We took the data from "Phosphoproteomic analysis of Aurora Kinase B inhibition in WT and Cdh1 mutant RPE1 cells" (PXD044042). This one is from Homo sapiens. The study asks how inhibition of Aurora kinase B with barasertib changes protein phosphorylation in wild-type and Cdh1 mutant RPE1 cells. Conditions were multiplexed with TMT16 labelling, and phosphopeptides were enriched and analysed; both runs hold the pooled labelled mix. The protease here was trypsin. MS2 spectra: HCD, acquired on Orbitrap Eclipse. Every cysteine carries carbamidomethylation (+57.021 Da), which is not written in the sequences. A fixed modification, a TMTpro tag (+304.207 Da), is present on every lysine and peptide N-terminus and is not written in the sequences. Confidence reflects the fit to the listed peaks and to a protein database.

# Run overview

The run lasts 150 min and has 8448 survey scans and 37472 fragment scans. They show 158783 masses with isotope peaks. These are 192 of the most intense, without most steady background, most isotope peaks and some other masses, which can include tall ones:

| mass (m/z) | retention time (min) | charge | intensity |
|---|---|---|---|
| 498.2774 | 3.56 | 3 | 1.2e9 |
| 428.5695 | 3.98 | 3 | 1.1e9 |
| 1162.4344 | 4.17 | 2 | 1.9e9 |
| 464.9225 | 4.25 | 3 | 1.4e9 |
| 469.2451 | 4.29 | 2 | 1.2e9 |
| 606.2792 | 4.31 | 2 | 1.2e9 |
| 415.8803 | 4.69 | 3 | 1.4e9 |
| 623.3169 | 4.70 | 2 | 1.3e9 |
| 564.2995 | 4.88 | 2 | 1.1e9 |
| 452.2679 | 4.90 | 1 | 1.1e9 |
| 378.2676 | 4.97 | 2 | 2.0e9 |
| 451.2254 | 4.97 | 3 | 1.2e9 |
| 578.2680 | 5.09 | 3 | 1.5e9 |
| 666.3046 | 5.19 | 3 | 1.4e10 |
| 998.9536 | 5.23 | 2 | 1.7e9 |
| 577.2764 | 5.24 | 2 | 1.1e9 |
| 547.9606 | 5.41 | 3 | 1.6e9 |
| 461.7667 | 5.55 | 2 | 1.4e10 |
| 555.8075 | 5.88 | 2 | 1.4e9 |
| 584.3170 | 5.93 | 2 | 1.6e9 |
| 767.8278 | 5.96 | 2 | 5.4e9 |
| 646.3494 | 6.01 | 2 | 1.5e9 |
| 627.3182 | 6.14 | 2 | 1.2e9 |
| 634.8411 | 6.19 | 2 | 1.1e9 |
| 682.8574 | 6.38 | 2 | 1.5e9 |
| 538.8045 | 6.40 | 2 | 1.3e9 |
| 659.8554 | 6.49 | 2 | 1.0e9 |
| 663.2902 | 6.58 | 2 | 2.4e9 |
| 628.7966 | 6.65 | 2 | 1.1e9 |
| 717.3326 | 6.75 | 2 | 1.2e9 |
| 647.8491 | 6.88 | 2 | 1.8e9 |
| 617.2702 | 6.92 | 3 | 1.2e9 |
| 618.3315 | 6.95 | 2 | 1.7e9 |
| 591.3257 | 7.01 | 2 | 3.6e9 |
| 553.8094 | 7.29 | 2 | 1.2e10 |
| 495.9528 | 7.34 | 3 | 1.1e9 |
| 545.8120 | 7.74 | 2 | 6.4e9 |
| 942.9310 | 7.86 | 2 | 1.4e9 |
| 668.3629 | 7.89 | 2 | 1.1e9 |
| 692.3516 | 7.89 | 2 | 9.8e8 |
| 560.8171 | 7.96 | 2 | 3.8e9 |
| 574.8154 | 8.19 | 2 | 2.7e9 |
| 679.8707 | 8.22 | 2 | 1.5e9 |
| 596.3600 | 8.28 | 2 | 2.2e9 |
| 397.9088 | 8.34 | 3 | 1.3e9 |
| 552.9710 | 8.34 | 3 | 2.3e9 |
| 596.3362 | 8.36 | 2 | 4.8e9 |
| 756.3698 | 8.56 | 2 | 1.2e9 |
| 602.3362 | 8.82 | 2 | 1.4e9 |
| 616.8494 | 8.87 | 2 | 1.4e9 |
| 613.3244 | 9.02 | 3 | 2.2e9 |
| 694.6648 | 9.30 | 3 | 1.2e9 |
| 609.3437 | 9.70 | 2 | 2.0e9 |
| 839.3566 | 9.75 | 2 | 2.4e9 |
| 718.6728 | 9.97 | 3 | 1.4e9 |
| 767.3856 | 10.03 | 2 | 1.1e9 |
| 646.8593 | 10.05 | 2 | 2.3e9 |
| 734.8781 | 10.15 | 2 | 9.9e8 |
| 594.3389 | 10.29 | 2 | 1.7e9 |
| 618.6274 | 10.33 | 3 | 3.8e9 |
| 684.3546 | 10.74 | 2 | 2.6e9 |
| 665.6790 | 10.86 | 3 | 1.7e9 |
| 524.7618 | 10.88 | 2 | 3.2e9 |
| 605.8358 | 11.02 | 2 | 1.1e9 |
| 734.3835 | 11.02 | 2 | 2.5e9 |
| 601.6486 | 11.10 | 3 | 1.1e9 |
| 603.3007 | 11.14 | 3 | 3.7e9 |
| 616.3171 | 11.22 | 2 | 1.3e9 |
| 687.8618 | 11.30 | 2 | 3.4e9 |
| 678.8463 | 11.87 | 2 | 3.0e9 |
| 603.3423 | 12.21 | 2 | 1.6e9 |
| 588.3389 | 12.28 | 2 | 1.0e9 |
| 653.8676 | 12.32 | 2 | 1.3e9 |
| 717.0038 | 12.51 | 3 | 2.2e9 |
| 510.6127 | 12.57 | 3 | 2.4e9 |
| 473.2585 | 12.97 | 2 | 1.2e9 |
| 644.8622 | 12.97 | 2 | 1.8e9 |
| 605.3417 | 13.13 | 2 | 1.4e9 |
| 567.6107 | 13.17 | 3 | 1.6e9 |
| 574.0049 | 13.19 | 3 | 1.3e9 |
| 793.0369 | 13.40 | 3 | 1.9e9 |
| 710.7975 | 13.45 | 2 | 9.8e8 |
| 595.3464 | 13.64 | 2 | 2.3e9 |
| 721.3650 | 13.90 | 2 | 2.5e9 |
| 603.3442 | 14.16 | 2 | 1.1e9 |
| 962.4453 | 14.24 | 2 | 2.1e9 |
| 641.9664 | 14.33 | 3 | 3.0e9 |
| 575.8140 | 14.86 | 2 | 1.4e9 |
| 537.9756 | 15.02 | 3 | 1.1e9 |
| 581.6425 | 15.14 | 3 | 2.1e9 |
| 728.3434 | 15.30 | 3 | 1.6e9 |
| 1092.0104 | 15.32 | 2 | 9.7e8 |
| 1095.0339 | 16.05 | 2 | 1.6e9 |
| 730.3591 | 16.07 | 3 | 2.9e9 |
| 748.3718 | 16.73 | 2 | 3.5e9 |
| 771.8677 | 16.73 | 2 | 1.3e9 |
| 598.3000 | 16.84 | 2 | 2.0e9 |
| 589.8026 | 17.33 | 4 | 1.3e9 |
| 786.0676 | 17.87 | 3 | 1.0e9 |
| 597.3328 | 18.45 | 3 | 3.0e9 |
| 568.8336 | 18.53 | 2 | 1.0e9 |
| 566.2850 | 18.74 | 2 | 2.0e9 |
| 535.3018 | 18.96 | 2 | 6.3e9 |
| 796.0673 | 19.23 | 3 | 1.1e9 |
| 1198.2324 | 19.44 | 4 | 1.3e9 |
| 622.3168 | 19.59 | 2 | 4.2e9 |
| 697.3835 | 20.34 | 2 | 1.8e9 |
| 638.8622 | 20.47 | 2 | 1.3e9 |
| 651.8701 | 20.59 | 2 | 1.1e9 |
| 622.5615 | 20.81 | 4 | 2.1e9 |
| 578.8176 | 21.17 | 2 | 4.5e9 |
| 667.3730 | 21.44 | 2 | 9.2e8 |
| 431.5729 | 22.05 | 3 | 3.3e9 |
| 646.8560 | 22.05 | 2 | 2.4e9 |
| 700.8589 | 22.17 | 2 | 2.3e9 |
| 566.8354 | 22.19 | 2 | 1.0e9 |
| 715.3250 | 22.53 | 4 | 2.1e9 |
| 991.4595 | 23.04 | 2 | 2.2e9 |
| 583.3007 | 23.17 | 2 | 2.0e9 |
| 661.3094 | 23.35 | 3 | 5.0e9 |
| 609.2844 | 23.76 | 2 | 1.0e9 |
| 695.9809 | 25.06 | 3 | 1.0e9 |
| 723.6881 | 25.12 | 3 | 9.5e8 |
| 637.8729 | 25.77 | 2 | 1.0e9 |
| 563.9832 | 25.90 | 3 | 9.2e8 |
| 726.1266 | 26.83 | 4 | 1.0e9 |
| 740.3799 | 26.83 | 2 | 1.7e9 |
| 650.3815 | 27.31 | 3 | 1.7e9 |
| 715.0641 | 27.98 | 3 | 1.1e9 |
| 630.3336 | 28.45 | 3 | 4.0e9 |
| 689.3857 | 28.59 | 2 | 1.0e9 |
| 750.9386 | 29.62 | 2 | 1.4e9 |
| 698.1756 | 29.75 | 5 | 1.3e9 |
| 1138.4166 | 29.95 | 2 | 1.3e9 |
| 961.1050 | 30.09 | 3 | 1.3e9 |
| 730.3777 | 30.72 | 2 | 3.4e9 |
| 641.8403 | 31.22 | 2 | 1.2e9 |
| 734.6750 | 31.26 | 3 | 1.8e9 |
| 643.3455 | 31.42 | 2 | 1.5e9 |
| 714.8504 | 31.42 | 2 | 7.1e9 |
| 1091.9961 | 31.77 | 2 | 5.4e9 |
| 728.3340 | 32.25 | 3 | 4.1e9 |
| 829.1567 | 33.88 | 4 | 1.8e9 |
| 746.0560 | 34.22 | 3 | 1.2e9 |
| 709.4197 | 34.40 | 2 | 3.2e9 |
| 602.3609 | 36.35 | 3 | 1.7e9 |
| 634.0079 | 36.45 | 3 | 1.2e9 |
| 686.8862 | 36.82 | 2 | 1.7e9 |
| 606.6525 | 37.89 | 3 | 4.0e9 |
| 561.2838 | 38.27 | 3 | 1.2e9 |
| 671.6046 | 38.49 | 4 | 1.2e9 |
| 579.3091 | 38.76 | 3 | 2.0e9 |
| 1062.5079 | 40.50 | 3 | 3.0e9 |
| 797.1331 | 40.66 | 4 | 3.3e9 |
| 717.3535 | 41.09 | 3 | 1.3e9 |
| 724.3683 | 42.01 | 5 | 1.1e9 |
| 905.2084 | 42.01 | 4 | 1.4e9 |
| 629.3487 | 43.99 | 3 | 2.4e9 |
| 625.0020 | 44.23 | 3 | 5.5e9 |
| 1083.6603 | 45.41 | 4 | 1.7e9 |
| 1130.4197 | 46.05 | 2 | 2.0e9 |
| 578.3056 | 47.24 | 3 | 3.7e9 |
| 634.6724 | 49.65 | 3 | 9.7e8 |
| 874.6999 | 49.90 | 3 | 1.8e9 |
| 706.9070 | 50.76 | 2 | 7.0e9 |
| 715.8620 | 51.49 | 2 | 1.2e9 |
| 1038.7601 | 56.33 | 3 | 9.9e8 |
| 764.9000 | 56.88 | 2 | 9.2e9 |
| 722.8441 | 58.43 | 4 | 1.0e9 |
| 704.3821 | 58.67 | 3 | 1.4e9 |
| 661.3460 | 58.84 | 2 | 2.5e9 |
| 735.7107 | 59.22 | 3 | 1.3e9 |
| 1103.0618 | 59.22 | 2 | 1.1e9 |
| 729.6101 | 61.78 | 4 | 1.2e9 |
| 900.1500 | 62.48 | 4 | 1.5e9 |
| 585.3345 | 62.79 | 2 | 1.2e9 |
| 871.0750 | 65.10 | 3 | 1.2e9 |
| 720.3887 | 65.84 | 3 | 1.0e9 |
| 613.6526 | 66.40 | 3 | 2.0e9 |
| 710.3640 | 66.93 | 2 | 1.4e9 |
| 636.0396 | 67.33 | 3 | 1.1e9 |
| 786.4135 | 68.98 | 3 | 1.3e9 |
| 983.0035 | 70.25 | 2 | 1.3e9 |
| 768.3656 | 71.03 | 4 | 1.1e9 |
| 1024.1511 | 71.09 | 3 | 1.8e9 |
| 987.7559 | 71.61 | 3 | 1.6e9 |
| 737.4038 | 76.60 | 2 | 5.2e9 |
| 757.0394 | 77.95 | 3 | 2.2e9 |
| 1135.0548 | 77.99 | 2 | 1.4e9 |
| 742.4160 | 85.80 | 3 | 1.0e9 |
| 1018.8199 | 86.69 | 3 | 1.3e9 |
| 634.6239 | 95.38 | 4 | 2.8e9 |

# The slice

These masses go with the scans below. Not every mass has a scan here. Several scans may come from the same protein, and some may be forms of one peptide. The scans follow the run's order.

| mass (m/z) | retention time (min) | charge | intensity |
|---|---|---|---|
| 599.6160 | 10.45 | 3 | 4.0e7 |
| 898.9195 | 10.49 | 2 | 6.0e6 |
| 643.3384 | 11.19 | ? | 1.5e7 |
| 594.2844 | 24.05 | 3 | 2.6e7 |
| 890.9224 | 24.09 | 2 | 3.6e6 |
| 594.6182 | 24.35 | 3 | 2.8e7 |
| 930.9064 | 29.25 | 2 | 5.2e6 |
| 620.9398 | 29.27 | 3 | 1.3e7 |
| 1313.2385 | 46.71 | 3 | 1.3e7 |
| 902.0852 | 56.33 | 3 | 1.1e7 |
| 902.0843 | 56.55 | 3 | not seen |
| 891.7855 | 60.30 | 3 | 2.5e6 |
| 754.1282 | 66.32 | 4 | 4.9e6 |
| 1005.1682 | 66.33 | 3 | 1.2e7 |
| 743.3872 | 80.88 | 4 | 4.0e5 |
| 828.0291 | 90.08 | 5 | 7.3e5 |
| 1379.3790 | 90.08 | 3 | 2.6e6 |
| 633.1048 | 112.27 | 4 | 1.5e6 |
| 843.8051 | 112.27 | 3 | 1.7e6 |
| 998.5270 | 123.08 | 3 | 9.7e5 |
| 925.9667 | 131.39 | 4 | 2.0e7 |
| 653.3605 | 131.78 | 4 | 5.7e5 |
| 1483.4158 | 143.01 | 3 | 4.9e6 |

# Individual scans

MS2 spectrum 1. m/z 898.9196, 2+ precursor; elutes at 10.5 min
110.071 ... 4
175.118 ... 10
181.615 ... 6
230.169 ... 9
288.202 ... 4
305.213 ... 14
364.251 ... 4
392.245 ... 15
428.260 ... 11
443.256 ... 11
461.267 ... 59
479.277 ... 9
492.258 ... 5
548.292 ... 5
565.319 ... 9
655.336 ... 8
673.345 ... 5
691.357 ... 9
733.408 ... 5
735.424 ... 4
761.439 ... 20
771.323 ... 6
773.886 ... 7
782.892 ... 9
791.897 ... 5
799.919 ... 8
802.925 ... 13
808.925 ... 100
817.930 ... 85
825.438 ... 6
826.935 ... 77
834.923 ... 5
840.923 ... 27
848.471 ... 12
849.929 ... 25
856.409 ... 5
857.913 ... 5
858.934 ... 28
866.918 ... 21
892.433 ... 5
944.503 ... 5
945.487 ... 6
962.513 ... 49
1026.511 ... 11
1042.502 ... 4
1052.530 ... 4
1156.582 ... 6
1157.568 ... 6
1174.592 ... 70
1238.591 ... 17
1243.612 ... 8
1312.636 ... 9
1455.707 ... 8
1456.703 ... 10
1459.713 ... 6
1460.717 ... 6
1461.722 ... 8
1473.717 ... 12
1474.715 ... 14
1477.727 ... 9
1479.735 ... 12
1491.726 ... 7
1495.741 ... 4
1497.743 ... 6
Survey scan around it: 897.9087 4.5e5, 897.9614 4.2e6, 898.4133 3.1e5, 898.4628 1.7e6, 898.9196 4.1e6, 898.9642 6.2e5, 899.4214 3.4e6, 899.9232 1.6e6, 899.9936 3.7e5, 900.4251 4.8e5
Candidate: SS[Phospho]PDNSPVHGM[Oxidation]LR (0.99)
Source protein: Isoform 2 of Calcium-activated potassium channel subunit alpha-1 (KCNMA1, Q12791-2) (or a close relative)
Peak annotations:
y1+	175.12
y2+	288.20
y4+	492.26
y7+	825.44
y9+	1026.51
y11+	1238.59
b1+	392.25
b4+	771.32
y4-CH4SO+	428.26
y5-CH4SO+	565.32
y7-CH4SO+	761.44
y8-CH4SO+	848.47
y9-CH4SO+	962.51
y11-CH4SO+	1174.59
b2-H3PO4+	461.27
b4-H3PO4+	673.35
a1+	364.25
precursor-H3PO4++	849.93
precursor-CH4SO++	866.92
imm H	110.07
intact tag	305.21

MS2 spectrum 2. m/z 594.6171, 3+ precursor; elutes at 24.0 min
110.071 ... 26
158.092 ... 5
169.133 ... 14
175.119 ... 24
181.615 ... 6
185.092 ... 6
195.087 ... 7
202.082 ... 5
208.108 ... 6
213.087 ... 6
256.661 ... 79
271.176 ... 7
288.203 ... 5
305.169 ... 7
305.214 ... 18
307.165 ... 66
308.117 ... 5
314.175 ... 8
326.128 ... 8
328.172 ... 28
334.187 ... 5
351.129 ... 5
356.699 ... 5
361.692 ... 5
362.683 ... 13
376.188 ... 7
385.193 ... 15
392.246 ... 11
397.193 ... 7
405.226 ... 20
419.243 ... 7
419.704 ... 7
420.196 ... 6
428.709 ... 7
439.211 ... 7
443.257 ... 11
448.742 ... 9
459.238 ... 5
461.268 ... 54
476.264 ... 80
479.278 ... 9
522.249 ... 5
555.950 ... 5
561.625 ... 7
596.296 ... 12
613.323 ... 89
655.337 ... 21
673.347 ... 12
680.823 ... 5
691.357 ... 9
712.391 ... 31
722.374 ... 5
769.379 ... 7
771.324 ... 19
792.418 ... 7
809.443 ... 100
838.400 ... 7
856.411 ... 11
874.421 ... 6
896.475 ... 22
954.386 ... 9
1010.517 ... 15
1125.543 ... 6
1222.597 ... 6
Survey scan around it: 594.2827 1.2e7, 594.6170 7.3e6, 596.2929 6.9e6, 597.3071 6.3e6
Candidate: SS[Phospho]PDNSPVHGMLR with an M+1 precursor (0.98)
Source protein: Isoform 2 of Calcium-activated potassium channel subunit alpha-1 (KCNMA1, Q12791-2) (or a close relative)
Peak annotations:
y1+	175.12
y2+	288.20
y3+	419.24
y4+	476.26
y5+	613.32
y5++	307.17
y6+	712.39
y6++	356.70
y7+	809.44
y7++	405.23
y8+	896.48
y8++	448.74
y9+	1010.52
y10+	1125.54
y11+	1222.60
b1+	392.25
b4+	771.32
y1-NH3+	158.09
y2-NH3+	271.18
y4-NH3+	459.24
y5-NH3+	596.30
y7-NH3+	792.42
b2-H3PO4+	461.27
b4-H3PO4+	673.35
b6-H3PO4+	874.42
b6-H2O+	954.39
precursor-H3PO4+++	561.63
internal SP	185.09
internal HG	195.09
internal NS	202.08
internal PD	213.09
internal HGM	326.13
internal PVH	334.19
internal HGML	439.21
internal PVHGM	522.25
imm H	110.07
intact tag	305.21

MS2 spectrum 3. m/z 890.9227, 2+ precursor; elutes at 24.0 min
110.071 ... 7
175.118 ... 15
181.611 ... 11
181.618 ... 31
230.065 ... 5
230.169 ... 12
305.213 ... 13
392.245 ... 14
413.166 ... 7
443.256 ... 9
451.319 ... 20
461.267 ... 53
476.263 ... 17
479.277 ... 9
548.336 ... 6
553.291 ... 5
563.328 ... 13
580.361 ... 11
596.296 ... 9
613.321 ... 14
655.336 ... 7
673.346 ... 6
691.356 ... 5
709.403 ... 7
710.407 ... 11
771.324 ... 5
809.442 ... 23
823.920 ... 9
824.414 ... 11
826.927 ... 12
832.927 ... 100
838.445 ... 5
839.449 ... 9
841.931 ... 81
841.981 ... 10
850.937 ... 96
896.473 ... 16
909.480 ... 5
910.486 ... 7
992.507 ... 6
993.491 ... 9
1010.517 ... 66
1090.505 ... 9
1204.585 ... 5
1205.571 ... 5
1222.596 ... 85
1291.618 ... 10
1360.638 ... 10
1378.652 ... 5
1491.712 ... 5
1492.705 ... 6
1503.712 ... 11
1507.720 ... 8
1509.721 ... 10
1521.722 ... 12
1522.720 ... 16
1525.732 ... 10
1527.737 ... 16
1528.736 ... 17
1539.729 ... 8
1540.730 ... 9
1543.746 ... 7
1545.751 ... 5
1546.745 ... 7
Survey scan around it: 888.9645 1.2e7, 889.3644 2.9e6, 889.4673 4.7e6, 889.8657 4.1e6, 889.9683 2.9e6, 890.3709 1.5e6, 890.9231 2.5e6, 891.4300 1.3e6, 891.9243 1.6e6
Against scan 1, the neutral mass is about 15.99 Da lighter. Recurring here: that scan's b1+, b4+ and y1+. Shifted by that mass: that scan's y4+ to 476.26, y7+ to 809.44, y9+ to 1010.52, y11+ to 1222.60.
Candidate: SS[Phospho]PDNSPVHGMLR (0.99)
Source protein: Isoform 2 of Calcium-activated potassium channel subunit alpha-1 (KCNMA1, Q12791-2) (or a close relative)
Peak annotations:
y1+	175.12
y4+	476.26
y5+	613.32
y7+	809.44
y8+	896.47
y9+	1010.52
y11+	1222.60
b1+	392.25
b4+	771.32
y5-NH3+	596.30
y9-H2O+	992.51
y9-NH3+	993.49
y11-H2O+	1204.59
y11-NH3+	1205.57
y12-H3PO4+	1291.62
b2-H3PO4+	461.27
b4-H3PO4+	673.35
precursor-H3PO4++	841.93
imm H	110.07
intact tag	305.21

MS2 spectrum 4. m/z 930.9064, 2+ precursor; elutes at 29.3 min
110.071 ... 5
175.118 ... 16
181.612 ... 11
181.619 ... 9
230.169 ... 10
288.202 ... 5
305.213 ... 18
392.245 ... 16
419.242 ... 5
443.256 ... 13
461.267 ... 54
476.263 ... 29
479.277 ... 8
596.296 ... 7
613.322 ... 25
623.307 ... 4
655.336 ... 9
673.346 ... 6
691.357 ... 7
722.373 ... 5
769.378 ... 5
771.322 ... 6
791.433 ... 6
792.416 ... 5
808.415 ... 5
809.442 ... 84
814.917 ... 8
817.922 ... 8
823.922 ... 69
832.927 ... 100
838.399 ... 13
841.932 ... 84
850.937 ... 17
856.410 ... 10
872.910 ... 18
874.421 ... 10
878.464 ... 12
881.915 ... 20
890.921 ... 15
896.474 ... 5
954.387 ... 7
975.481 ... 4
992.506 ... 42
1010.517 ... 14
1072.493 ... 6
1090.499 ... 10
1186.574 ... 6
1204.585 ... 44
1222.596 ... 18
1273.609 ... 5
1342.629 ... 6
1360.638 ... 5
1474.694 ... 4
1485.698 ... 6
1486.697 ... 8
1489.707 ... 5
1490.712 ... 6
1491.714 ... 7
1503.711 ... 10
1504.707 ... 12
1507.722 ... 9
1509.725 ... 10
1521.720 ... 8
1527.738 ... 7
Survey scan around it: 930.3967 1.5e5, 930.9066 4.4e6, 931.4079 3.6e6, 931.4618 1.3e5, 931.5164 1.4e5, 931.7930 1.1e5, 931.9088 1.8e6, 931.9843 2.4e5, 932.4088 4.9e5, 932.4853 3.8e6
Compared with scan 3, the neutral mass is about 79.97 Da heavier. Recurring here: scan 3's b1+, b4+, y1+, y4+, y5+ and y7+.
Candidate: SS[Phospho]PDNS[Phospho]PVHGMLR (0.99)
Source protein: Isoform 2 of Calcium-activated potassium channel subunit alpha-1 (KCNMA1, Q12791-2) (or a close relative)
Peak annotations:
y1+	175.12
y2+	288.20
y3+	419.24
y4+	476.26
y5+	613.32
y7+	809.44
b1+	392.25
b4+	771.32
y5-NH3+	596.30
y7-NH3+	792.42
y8-H3PO4+	878.46
y9-H3PO4+	992.51
y11-H3PO4+	1204.59
b2-H3PO4+	461.27
b4-H3PO4+	673.35
b6-H3PO4+	954.39
precursor-H3PO4++	881.92
imm H	110.07
intact tag	305.21

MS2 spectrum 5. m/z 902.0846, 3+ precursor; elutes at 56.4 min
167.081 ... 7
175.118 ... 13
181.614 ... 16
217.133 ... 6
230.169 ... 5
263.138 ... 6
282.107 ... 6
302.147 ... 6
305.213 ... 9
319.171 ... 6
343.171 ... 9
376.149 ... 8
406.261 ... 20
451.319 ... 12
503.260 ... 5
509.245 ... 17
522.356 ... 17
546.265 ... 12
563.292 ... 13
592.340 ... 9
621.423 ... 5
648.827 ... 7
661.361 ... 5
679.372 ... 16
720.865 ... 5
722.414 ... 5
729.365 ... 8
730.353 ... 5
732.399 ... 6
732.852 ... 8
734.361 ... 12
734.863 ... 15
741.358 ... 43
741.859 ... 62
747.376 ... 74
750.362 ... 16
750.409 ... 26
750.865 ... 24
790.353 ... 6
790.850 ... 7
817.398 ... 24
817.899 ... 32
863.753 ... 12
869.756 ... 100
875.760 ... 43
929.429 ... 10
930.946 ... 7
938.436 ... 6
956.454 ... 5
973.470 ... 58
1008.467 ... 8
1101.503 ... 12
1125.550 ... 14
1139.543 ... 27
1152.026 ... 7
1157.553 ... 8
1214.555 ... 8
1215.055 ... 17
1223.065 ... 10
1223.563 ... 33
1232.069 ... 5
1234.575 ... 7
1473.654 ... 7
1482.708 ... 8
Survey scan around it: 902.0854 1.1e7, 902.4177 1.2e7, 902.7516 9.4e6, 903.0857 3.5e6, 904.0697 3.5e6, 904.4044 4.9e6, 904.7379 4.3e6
Candidate: TWSAPYDGERPS[Phospho]PEPSPFGSR (0.99)
Source protein: FHF complex subunit HOOK-interacting protein 1B (FHIP1B, Q8N612)
Peak annotations:
y1+	175.12
y3+	319.17
y5+	563.29
y7+	747.38
y9+	973.47
y14++	790.35
b1+	406.26
b2+	592.34
b3+	679.37
b4+	750.41
b7+	1125.55
b10++	734.36
y3-NH3+	302.15
y5-NH3+	546.27
y7-H2O+	729.37
y7-NH3+	730.35
y11-H3PO4+	1139.54
y14-H3PO4++	741.36
b3-H2O+	661.36
b4-H2O+	732.40
b12-H3PO4++	817.40
a4+	722.41
internal GER	343.17
internal PYD	376.15
intact tag	305.21
b10++ 13C	734.86
y14-H3PO4++ 13C	741.86
y14++ 13C	790.85
b12-H3PO4++ 13C	817.90

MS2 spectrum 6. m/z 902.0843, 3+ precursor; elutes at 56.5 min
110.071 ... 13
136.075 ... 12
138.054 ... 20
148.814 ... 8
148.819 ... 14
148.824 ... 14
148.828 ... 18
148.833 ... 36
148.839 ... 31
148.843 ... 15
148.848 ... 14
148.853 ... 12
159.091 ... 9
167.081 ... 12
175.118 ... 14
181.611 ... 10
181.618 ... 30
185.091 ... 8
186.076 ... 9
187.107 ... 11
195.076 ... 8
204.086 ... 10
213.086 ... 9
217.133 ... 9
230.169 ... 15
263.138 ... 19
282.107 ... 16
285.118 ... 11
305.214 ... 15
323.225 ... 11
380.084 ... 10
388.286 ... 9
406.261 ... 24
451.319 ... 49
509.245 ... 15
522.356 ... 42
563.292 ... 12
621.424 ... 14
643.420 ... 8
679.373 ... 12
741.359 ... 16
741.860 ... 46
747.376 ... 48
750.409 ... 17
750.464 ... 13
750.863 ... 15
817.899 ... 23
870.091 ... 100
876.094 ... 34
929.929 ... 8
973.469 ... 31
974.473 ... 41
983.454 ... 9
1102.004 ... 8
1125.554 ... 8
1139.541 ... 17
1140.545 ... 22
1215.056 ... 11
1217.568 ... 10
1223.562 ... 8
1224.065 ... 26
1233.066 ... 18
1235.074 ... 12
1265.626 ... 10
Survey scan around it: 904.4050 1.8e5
The same precursor as scan 5 and at about the same time. The peaks in common include that scan's b1+, b3+, b4+, b7+, y1+, y5+, y7+ and y9+.
Candidate: TWSAPYDGERPS[Phospho]PEPSPFGSR (0.90)
Source protein: FHF complex subunit HOOK-interacting protein 1B (FHIP1B, Q8N612)
Peak annotations:
y1+	175.12
y5+	563.29
y7+	747.38
y9+	973.47
b1+	406.26
b3+	679.37
b4+	750.41
b7+	1125.55
y11-H3PO4+	1139.54
y14-H3PO4++	741.36
imm Y	136.08
imm W	159.09
intact tag	305.21
y11-H3PO4+ 13C	1140.55

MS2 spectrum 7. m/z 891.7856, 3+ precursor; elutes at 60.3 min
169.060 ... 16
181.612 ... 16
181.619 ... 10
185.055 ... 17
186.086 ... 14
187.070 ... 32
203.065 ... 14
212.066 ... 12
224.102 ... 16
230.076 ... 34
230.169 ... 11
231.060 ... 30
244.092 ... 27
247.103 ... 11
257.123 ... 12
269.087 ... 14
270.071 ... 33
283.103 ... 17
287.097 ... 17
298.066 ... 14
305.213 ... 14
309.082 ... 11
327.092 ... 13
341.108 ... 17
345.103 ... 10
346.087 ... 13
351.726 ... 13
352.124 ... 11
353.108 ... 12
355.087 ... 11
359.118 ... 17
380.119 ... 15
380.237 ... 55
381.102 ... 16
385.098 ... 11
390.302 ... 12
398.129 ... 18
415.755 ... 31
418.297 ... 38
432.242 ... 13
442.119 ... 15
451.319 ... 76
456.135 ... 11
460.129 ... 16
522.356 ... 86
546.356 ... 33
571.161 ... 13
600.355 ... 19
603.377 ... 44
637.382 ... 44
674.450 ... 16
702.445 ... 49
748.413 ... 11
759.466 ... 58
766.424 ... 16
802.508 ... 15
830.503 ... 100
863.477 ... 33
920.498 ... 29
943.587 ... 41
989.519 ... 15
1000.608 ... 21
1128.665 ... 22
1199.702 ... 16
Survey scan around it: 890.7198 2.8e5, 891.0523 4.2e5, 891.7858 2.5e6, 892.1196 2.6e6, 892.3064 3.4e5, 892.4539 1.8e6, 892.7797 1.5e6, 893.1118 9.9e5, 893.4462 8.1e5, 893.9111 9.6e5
Candidate: LQGVGALGQAASDNS[Phospho]GPEDAK (0.80); or LQGVGALGQAAS[Phospho]DNSGPEDAK (0.20)
Source protein: BOS complex subunit NOMO2 (NOMO2, Q5JPE7) (or a close relative)
Peak annotations, taking the likeliest candidate:
y1+	451.32
y2+	522.36
y3+	637.38
y4+	766.42
y5+	863.48
y5++	432.24
y6+	920.50
b1+	418.30
b2+	546.36
b3+	603.38
b4+	702.45
b5+	759.47
b6+	830.50
b7+	943.59
b8+	1000.61
b9+	1128.67
b10+	1199.70
y4-H2O+	748.41
y7-H3PO4+	989.52
a1+	390.30
a4+	674.45
a6+	802.51
internal SD-H2O	185.06
internal QG	186.09
internal DA	187.07
internal SD	203.07
internal DN	230.08
internal GQA	257.12
intact tag	305.21

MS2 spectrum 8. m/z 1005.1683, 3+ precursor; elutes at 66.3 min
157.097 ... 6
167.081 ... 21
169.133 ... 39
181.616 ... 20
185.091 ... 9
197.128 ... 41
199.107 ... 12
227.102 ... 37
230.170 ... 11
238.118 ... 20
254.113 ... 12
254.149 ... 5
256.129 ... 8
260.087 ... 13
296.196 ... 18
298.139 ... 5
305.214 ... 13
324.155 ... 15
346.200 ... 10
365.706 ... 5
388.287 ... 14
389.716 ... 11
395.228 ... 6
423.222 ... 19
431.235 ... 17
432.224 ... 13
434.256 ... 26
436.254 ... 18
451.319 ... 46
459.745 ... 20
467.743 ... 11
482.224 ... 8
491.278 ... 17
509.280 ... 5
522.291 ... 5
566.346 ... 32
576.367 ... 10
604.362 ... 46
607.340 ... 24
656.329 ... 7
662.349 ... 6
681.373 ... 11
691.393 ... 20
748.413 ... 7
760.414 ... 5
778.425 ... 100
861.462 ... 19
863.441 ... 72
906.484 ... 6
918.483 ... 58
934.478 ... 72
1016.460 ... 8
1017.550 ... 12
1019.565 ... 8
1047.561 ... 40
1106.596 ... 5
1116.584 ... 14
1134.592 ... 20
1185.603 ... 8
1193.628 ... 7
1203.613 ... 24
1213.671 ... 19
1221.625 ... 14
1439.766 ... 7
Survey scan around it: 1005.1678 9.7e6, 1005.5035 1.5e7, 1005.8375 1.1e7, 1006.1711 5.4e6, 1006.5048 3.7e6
Candidate: EGLSGDALSSPSAPEPVVGT[Phospho]PDDK (0.99)
Source protein: SEC14-like protein 1 (SEC14L1, Q92503)
Peak annotations:
y1+	451.32
y2+	566.35
y3+	681.37
y4+	778.43
y4++	389.72
y6+	1016.46
y9++	656.33
b1+	434.26
b2+	491.28
b3+	604.36
b4+	691.39
b5+	748.41
b6+	863.44
b7+	934.48
b8+	1047.56
b9+	1134.59
b10+	1221.63
y4-H2O+	760.41
y5-H3PO4+	861.46
y5-H3PO4++	431.24
y6-H3PO4+	918.48
y6-H3PO4++	459.75
y7-H3PO4+	1017.55
y7-H3PO4++	509.28
y9-H3PO4+	1213.67
y9-H3PO4++	607.34
y11-H3PO4+	1439.77
b9-H2O+	1116.58
b10-H2O+	1203.61
a3+	576.37
a7+	906.48
a8+	1019.57
a9+	1106.60
a10+	1193.63
internal VG	157.10
internal SP-H2O	167.08
internal PV-CO	169.13
internal SP	185.09
internal PV	197.13
internal PE-CO	199.11
internal PE	227.10
internal PSA-H2O	238.12
internal PSA	256.13
internal SGD	260.09
internal PVV	296.20
internal APE	298.14
internal PEP	324.16
internal PEPV	423.22
internal PSAPE	482.22
internal PEPVV	522.29
intact tag	305.21

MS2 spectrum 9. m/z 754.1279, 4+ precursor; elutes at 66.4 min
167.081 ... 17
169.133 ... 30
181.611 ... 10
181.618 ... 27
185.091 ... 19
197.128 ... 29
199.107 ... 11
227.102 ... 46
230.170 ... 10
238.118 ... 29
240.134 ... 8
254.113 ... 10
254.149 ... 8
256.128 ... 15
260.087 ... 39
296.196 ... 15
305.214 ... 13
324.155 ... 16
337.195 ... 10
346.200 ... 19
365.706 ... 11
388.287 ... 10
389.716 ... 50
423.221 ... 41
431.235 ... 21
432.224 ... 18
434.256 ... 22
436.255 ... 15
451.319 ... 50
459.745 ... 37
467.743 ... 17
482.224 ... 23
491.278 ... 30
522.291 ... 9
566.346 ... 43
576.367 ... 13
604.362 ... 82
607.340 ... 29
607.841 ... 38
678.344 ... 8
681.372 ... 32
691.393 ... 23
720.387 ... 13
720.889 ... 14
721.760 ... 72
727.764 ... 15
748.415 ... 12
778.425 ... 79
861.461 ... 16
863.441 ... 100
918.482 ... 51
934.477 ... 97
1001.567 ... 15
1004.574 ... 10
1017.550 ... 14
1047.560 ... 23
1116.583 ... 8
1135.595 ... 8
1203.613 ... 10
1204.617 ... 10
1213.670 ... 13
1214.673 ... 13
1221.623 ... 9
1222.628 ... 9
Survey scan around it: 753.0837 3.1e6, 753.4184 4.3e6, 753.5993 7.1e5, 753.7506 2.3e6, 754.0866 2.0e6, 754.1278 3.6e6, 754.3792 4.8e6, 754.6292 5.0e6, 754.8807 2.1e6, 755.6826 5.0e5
Same neutral mass as scan 8, in a different charge state and at about the same time. Recurring here: scan 8's b7+, b8+, b10+, y1+, y2+, y3+, y4+ and y4++.
Candidate: EGLSGDALSSPSAPEPVVGT[Phospho]PDDK (0.99)
Source protein: SEC14-like protein 1 (SEC14L1, Q92503)
Peak annotations:
y1+	451.32
y2+	566.35
y3+	681.37
y4+	778.43
y4++	389.72
b1+	434.26
b2+	491.28
b3+	604.36
b4+	691.39
b5+	748.42
b6+	863.44
b7+	934.48
b8+	1047.56
b10+	1221.62
y5-H3PO4+	861.46
y5-H3PO4++	431.24
y6-H3PO4+	918.48
y6-H3PO4++	459.75
y7-H3PO4+	1017.55
y9-H3PO4+	1213.67
y9-H3PO4++	607.34
y11-H3PO4++	720.39
b9-H2O+	1116.58
b10-H2O+	1203.61
a3+	576.37
internal SP-H2O	167.08
internal PV-CO	169.13
internal SP	185.09
internal PV	197.13
internal PE-CO	199.11
internal PE	227.10
internal PSA-H2O	238.12
internal PSA	256.13
internal SGD	260.09
internal PVV	296.20
internal PEP	324.16
internal PEPV	423.22
internal PSAPE	482.22
internal PEPVV	522.29
intact tag	305.21
y9-H3PO4++ 13C	607.84
y11-H3PO4++ 13C	720.89
b10-H2O+ 13C	1204.62
y9-H3PO4+ 13C	1214.67
b10+ 13C	1222.63

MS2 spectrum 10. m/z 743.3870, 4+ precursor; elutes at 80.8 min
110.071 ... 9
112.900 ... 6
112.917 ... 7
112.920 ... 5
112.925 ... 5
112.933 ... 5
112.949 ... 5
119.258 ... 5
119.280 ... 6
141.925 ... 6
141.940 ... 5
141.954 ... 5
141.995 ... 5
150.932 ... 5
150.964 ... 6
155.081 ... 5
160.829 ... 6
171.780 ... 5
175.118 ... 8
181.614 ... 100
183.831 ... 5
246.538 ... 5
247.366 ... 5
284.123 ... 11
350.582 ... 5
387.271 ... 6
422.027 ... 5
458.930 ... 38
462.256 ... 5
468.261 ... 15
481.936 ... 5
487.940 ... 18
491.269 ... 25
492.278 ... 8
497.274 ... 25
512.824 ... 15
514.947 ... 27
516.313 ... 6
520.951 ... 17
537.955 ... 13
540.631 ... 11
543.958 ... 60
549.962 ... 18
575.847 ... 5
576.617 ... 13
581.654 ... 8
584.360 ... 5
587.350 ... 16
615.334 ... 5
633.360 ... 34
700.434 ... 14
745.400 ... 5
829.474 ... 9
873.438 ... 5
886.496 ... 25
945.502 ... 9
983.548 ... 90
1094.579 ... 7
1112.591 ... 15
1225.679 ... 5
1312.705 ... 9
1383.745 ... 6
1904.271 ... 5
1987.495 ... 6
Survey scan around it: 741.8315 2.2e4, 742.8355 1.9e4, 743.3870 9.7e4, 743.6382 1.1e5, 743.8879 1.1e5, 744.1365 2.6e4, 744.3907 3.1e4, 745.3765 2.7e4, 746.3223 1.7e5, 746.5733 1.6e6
Candidate: TWKGS[Phospho]DHSASLEPGELAELVR (0.85); or T[Phospho]WKGSDHSASLEPGELAELVR (0.10)
Source protein: N-acetylneuraminate-9-phosphate synthase (NANS, Q9NR45)
Peak annotations, taking the likeliest candidate:
y1+	175.12
y3+	387.27
y4+	516.31
y5+	587.35
y6+	700.43
y7+	829.47
y8+	886.50
y9+	983.55
y9++	492.28
y10+	1112.59
y11+	1225.68
y12+	1312.71
y13+	1383.75
b3++	512.82
y10-H2O+	1094.58
b5-H3PO4++	575.85
b6-H3PO4++	633.36
b8-H3PO4++	745.40
b12-H3PO4++	945.50
internal EPG	284.12
imm H	110.07

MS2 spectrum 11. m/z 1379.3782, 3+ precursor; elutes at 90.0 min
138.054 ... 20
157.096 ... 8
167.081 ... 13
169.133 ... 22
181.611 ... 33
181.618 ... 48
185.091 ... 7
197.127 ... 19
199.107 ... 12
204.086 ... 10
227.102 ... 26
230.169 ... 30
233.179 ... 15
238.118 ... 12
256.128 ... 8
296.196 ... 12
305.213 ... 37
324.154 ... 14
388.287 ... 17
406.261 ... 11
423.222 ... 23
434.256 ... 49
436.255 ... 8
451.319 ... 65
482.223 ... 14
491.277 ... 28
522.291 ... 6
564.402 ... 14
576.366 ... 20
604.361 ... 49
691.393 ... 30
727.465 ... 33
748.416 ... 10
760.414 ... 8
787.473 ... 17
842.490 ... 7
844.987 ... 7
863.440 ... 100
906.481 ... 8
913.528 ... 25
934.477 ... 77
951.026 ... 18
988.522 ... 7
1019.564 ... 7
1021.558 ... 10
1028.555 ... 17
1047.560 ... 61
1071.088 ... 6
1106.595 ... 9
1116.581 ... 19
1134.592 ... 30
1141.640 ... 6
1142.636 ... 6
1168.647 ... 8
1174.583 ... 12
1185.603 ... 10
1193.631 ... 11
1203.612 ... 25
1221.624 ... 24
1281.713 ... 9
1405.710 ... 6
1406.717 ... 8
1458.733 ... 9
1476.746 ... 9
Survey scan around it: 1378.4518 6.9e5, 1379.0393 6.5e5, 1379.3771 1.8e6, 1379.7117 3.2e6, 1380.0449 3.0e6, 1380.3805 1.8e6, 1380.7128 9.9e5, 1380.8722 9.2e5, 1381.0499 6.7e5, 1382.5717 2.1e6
Relative to scan 8, the neutral mass is about 1122.63 Da heavier. The peaks in common include that scan's b4+, b5+, b6+, b7+, b8+, b9+, b10+ and y1+. Shifted by that mass, divided by the ion's charge: scan 8's y4++ to 951.03 (y11++ here).
Candidate: EGLSGDALSSPSAPEPVVGT[Phospho]PDDKLDADYIK (0.99)
Source protein: SEC14-like protein 1 (SEC14L1, Q92503)
Peak annotations:
y1+	451.32
y2+	564.40
y3+	727.47
y4+	842.49
y5+	913.53
y6+	1028.56
y7+	1141.64
y8++	787.47
y9++	844.99
y11++	951.03
b1+	434.26
b2+	491.28
b3+	604.36
b4+	691.39
b5+	748.42
b6+	863.44
b7+	934.48
b8+	1047.56
b9+	1134.59
b10+	1221.62
b12+	1405.71
b13+	1476.75
y16-H3PO4++	1168.65
b9-H2O+	1116.58
b10-H2O+	1203.61
b13-H2O+	1458.73
a1+	406.26
a3+	576.37
a7+	906.48
a8+	1019.56
a9+	1106.60
a10+	1193.63
internal VG	157.10
internal SP-H2O	167.08
internal PV-CO	169.13
internal SP	185.09
internal PV	197.13
internal PE-CO	199.11
internal PE	227.10
internal PSA-H2O	238.12
internal PSA	256.13
internal PVV	296.20
internal PEP	324.15
internal PEPV	423.22
internal PSAPE	482.22
internal PEPVV	522.29
internal PDDK	760.41
internal PDDKLD	988.52
intact tag	305.21
y7+ 13C	1142.64
b12+ 13C	1406.72

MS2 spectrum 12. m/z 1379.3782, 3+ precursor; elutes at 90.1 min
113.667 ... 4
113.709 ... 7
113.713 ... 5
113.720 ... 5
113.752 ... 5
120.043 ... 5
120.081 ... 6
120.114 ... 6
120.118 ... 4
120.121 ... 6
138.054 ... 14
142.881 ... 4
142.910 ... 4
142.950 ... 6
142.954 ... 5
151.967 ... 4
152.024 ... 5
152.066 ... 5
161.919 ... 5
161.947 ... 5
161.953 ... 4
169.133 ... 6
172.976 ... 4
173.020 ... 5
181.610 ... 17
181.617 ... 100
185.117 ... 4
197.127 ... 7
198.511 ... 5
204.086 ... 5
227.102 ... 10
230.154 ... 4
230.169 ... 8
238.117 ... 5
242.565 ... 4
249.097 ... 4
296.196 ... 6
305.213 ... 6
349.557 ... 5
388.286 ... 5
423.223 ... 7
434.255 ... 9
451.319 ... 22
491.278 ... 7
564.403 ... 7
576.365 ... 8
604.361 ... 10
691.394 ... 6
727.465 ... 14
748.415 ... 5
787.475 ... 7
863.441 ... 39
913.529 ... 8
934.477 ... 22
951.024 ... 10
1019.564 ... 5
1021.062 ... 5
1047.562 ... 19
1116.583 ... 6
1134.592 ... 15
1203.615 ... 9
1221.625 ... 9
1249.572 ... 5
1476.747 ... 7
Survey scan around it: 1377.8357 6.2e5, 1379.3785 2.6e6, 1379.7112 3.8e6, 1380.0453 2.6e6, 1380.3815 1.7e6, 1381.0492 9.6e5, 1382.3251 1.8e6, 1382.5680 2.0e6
The same precursor as scan 11 and at about the same time. Recurring here: scan 11's b10+, b13+, y1+, y2+, y3+, y5+, y8++ and y11++.
Candidate: EGLSGDALSSPSAPEPVVGT[Phospho]PDDKLDADYIK (0.95)
Source protein: SEC14-like protein 1 (SEC14L1, Q92503)
Peak annotations:
y1+	451.32
y2+	564.40
y3+	727.47
y5+	913.53
y8++	787.48
y11++	951.02
b1+	434.26
b2+	491.28
b3+	604.36
b4+	691.39
b5+	748.42
b6+	863.44
b7+	934.48
b8+	1047.56
b9+	1134.59
b10+	1221.63
b13+	1476.75
y13-H3PO4++	1021.06
b9-H2O+	1116.58
b10-H2O+	1203.62
a3+	576.37
a8+	1019.56
internal PV-CO	169.13
internal PV	197.13
internal PE	227.10
internal PVV	296.20
internal PEPV	423.22
intact tag	305.21

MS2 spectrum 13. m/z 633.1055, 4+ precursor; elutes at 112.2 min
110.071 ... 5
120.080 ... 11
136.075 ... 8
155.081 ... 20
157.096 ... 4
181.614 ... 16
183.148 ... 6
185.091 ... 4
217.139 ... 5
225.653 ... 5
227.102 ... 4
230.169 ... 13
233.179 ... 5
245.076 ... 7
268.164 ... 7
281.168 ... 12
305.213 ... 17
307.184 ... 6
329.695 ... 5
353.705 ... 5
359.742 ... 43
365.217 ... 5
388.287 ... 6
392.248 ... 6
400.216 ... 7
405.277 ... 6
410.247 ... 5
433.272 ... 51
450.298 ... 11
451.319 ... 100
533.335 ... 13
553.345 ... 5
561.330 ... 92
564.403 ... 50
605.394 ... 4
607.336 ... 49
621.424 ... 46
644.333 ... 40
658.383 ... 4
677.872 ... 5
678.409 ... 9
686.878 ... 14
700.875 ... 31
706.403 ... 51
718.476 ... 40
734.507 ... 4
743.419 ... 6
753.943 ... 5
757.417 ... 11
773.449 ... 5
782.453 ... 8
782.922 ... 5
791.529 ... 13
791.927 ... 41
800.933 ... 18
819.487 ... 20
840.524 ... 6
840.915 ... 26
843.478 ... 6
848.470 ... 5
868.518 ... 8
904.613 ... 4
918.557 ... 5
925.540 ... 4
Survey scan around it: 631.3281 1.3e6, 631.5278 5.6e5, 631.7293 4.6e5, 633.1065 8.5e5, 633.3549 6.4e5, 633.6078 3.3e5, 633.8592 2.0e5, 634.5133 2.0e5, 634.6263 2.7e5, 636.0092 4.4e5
Candidate: STNVIVDSGGFDELGGLLK (0.98)
Source protein: Phosphatidylinositol-binding clathrin assembly protein (PICALM, Q13492)
Peak annotations:
y1+	451.32
y2+	564.40
y4+	734.51
y5+	791.53
y6+	904.61
b1+	392.25
b3+	607.34
b4+	706.40
b5+	819.49
b6+	918.56
a4+	678.41
imm F	120.08
intact tag	305.21

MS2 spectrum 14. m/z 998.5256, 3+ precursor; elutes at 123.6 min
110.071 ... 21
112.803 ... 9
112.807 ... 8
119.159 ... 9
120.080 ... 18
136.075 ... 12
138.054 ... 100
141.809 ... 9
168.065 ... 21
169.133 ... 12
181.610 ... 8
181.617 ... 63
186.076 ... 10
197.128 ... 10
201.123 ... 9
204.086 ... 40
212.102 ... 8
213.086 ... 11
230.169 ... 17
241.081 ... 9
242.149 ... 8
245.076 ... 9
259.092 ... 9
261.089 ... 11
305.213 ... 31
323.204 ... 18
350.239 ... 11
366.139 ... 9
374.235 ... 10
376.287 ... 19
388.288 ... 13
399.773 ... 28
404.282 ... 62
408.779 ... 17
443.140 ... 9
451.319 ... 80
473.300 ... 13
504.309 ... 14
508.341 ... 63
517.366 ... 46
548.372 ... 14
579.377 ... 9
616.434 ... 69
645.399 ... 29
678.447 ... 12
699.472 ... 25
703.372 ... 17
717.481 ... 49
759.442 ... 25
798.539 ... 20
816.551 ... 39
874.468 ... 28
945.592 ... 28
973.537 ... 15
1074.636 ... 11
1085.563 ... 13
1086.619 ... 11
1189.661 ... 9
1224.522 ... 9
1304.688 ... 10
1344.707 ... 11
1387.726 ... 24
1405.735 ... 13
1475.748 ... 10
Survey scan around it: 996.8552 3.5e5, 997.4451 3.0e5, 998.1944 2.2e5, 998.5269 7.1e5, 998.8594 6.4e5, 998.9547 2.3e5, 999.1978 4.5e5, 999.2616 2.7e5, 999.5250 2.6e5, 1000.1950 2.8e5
Candidate: VLVTVEEDDTIMEELVDNHGK (0.99)
Source protein: N-acetylneuraminate-9-phosphate synthase (NANS, Q9NR45)
Peak annotations:
y1+	451.32
y2+	508.34
y3+	645.40
y3++	323.20
y4+	759.44
y5+	874.47
y6+	973.54
y7+	1086.62
y9+	1344.71
y10+	1475.75
b1+	404.28
b2+	517.37
b3+	616.43
b4+	717.48
b5+	816.55
b6+	945.59
b7+	1074.64
b8+	1189.66
b9+	1304.69
b10+	1405.74
b4-H2O+	699.47
b5-H2O+	798.54
b10-H2O+	1387.73
a1+	376.29
internal VT	201.12
internal EE-H2O	241.08
internal ED	245.08
internal EE	259.09
internal ME	261.09
imm H	110.07
intact tag	305.21

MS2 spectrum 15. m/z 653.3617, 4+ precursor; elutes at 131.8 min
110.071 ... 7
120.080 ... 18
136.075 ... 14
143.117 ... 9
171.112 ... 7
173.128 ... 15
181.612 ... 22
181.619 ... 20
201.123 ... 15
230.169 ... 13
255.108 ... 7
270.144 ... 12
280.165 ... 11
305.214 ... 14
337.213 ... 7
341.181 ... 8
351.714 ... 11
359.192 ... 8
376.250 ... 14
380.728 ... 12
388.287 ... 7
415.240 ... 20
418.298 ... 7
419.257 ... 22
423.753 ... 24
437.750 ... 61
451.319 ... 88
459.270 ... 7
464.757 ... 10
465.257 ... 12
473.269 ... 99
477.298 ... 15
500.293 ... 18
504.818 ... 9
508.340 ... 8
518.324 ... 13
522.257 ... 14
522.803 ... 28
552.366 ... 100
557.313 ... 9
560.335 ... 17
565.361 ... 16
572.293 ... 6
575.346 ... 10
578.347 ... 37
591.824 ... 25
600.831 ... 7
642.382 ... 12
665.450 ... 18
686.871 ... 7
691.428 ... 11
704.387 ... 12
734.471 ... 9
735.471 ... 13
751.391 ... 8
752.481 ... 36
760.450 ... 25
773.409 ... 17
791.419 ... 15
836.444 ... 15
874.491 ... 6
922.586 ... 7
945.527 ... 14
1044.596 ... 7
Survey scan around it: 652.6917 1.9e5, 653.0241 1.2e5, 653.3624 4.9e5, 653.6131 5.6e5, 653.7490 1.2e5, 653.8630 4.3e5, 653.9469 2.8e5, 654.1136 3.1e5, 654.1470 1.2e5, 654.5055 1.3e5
Candidate: ATTLS[Phospho]NAVSSLASTGLSLTK (0.98)
Source protein: Phosphatidylinositol-binding clathrin assembly protein (PICALM, Q13492)
Peak annotations:
y1+	451.32
y2+	552.37
y3+	665.45
y4+	752.48
y6+	922.59
b1+	376.25
b2+	477.30
b3+	578.35
b4+	691.43
y4-H2O+	734.47
b3-H2O+	560.34
b5-H3PO4+	760.45
b6-H3PO4+	874.49
b7-H3PO4+	945.53
b8-H3PO4+	1044.60
internal SSLA	359.19
intact tag	305.21

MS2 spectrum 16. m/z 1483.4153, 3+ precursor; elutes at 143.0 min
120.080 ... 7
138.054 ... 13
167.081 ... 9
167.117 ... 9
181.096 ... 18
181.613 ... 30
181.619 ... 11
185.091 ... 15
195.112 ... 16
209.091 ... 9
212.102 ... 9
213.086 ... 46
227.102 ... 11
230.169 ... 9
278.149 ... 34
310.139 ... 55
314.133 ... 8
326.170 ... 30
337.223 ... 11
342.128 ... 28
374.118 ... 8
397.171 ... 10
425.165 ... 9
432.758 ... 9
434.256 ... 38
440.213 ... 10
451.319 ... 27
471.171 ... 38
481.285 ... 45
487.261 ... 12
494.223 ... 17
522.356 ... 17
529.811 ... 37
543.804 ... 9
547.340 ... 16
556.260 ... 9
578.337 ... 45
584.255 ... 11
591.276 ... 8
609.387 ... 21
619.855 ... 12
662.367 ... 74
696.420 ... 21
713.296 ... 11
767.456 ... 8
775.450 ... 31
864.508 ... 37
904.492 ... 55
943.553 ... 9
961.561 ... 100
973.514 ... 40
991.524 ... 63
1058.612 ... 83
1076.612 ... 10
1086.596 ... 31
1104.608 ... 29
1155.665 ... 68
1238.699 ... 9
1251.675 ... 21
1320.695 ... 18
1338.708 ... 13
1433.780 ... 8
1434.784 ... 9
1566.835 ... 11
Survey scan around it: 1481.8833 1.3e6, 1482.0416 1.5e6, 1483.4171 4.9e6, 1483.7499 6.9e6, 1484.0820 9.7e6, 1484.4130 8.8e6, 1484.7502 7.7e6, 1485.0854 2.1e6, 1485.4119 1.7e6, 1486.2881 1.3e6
Candidate: EIDLESIFSLNPDLVPDEEIEPSPET[Phospho]PPPPASSAK (0.70); or EIDLESIFSLNPDLVPDEEIEPS[Phospho]PETPPPPASSAK (0.30)
Source protein: Kinesin-like protein KIF2A (KIF2A, O00139)
Peak annotations, taking the likeliest candidate:
y1+	451.32
y2+	522.36
y3+	609.39
y4+	696.42
y5+	767.46
y6+	864.51
y6++	432.76
y7+	961.56
y7++	481.29
y8+	1058.61
y8++	529.81
y9+	1155.67
y9++	578.34
b1+	434.26
b2+	547.34
b3+	662.37
b4+	775.45
b5+	904.49
b6+	991.52
b7+	1104.61
b8+	1251.68
b9+	1338.71
y7-H2O+	943.55
y10-H3PO4+	1238.70
y10-H3PO4++	619.86
b6-H2O+	973.51
b7-H2O+	1086.60
b9-H2O+	1320.70
b10-H2O+	1433.78
a7+	1076.61
internal PS-H2O	167.08
internal PP-CO	167.12
internal PS	185.09
internal PP	195.11
internal EP-H2O	209.09
internal NP	212.10
internal PD	213.09
internal EP	227.10
internal EPS	314.13
internal PDL	326.17
internal PDE	342.13
internal DEE	374.12
internal LNPD	440.21
internal PDEE	471.17
internal PDEEI	584.26
internal PDEEIE	713.30
imm F	120.08
b10-H2O+ 13C	1434.78

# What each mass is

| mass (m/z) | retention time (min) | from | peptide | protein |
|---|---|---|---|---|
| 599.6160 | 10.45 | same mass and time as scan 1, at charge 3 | SS[Phospho]PDNSPVHGM[Oxidation]LR | KCNMA1 (or a close relative) |
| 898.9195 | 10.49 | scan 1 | SS[Phospho]PDNSPVHGM[Oxidation]LR | KCNMA1 (or a close relative) |
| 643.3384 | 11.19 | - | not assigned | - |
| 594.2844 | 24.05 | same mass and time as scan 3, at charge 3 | SS[Phospho]PDNSPVHGMLR | KCNMA1 (or a close relative) |
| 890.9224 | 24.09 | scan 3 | SS[Phospho]PDNSPVHGMLR | KCNMA1 (or a close relative) |
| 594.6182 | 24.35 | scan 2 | SS[Phospho]PDNSPVHGMLR with an M+1 precursor | KCNMA1 (or a close relative) |
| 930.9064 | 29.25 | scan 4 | SS[Phospho]PDNS[Phospho]PVHGMLR | KCNMA1 (or a close relative) |
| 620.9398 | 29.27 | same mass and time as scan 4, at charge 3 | SS[Phospho]PDNS[Phospho]PVHGMLR | KCNMA1 (or a close relative) |
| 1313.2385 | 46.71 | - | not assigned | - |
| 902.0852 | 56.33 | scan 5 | TWSAPYDGERPS[Phospho]PEPSPFGSR | FHIP1B |
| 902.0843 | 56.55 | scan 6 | TWSAPYDGERPS[Phospho]PEPSPFGSR | FHIP1B |
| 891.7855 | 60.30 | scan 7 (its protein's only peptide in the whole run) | LQGVGALGQAASDNS[Phospho]GPEDAK (site uncertain) | NOMO2 (or a close relative) (rests on one peptide) |
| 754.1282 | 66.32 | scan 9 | EGLSGDALSSPSAPEPVVGT[Phospho]PDDK | SEC14L1 |
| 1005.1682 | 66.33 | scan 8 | EGLSGDALSSPSAPEPVVGT[Phospho]PDDK | SEC14L1 |
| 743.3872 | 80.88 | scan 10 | TWKGS[Phospho]DHSASLEPGELAELVR (site uncertain) | NANS |
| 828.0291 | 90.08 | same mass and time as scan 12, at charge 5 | EGLSGDALSSPSAPEPVVGT[Phospho]PDDKLDADYIK | SEC14L1 |
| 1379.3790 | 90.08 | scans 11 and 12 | EGLSGDALSSPSAPEPVVGT[Phospho]PDDKLDADYIK | SEC14L1 |
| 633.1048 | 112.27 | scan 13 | STNVIVDSGGFDELGGLLK | PICALM |
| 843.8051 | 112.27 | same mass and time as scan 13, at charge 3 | STNVIVDSGGFDELGGLLK | PICALM |
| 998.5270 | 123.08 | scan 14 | VLVTVEEDDTIMEELVDNHGK | NANS |
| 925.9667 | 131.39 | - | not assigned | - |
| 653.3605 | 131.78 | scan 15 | ATTLS[Phospho]NAVSSLASTGLSLTK | PICALM |
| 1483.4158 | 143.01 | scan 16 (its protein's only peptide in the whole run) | EIDLESIFSLNPDLVPDEEIEPSPET[Phospho]PPPPASSAK (site uncertain) | KIF2A (rests on one peptide) |

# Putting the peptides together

- Scans 8, 9, 11 and 12: 2 peptides of SEC14-like protein 1 (SEC14L1, Q92503). These scans cover residues 215-245 of its 715 residues.
- Scans 10 and 14: 2 peptides of N-acetylneuraminate-9-phosphate synthase (NANS, Q9NR45). These scans cover residues 244-264 and 335-355 of its 359 residues.
- Scans 13 and 15: 2 peptides of Phosphatidylinositol-binding clathrin assembly protein (PICALM, Q13492). These scans cover residues 299-318 and 497-515 of its 652 residues.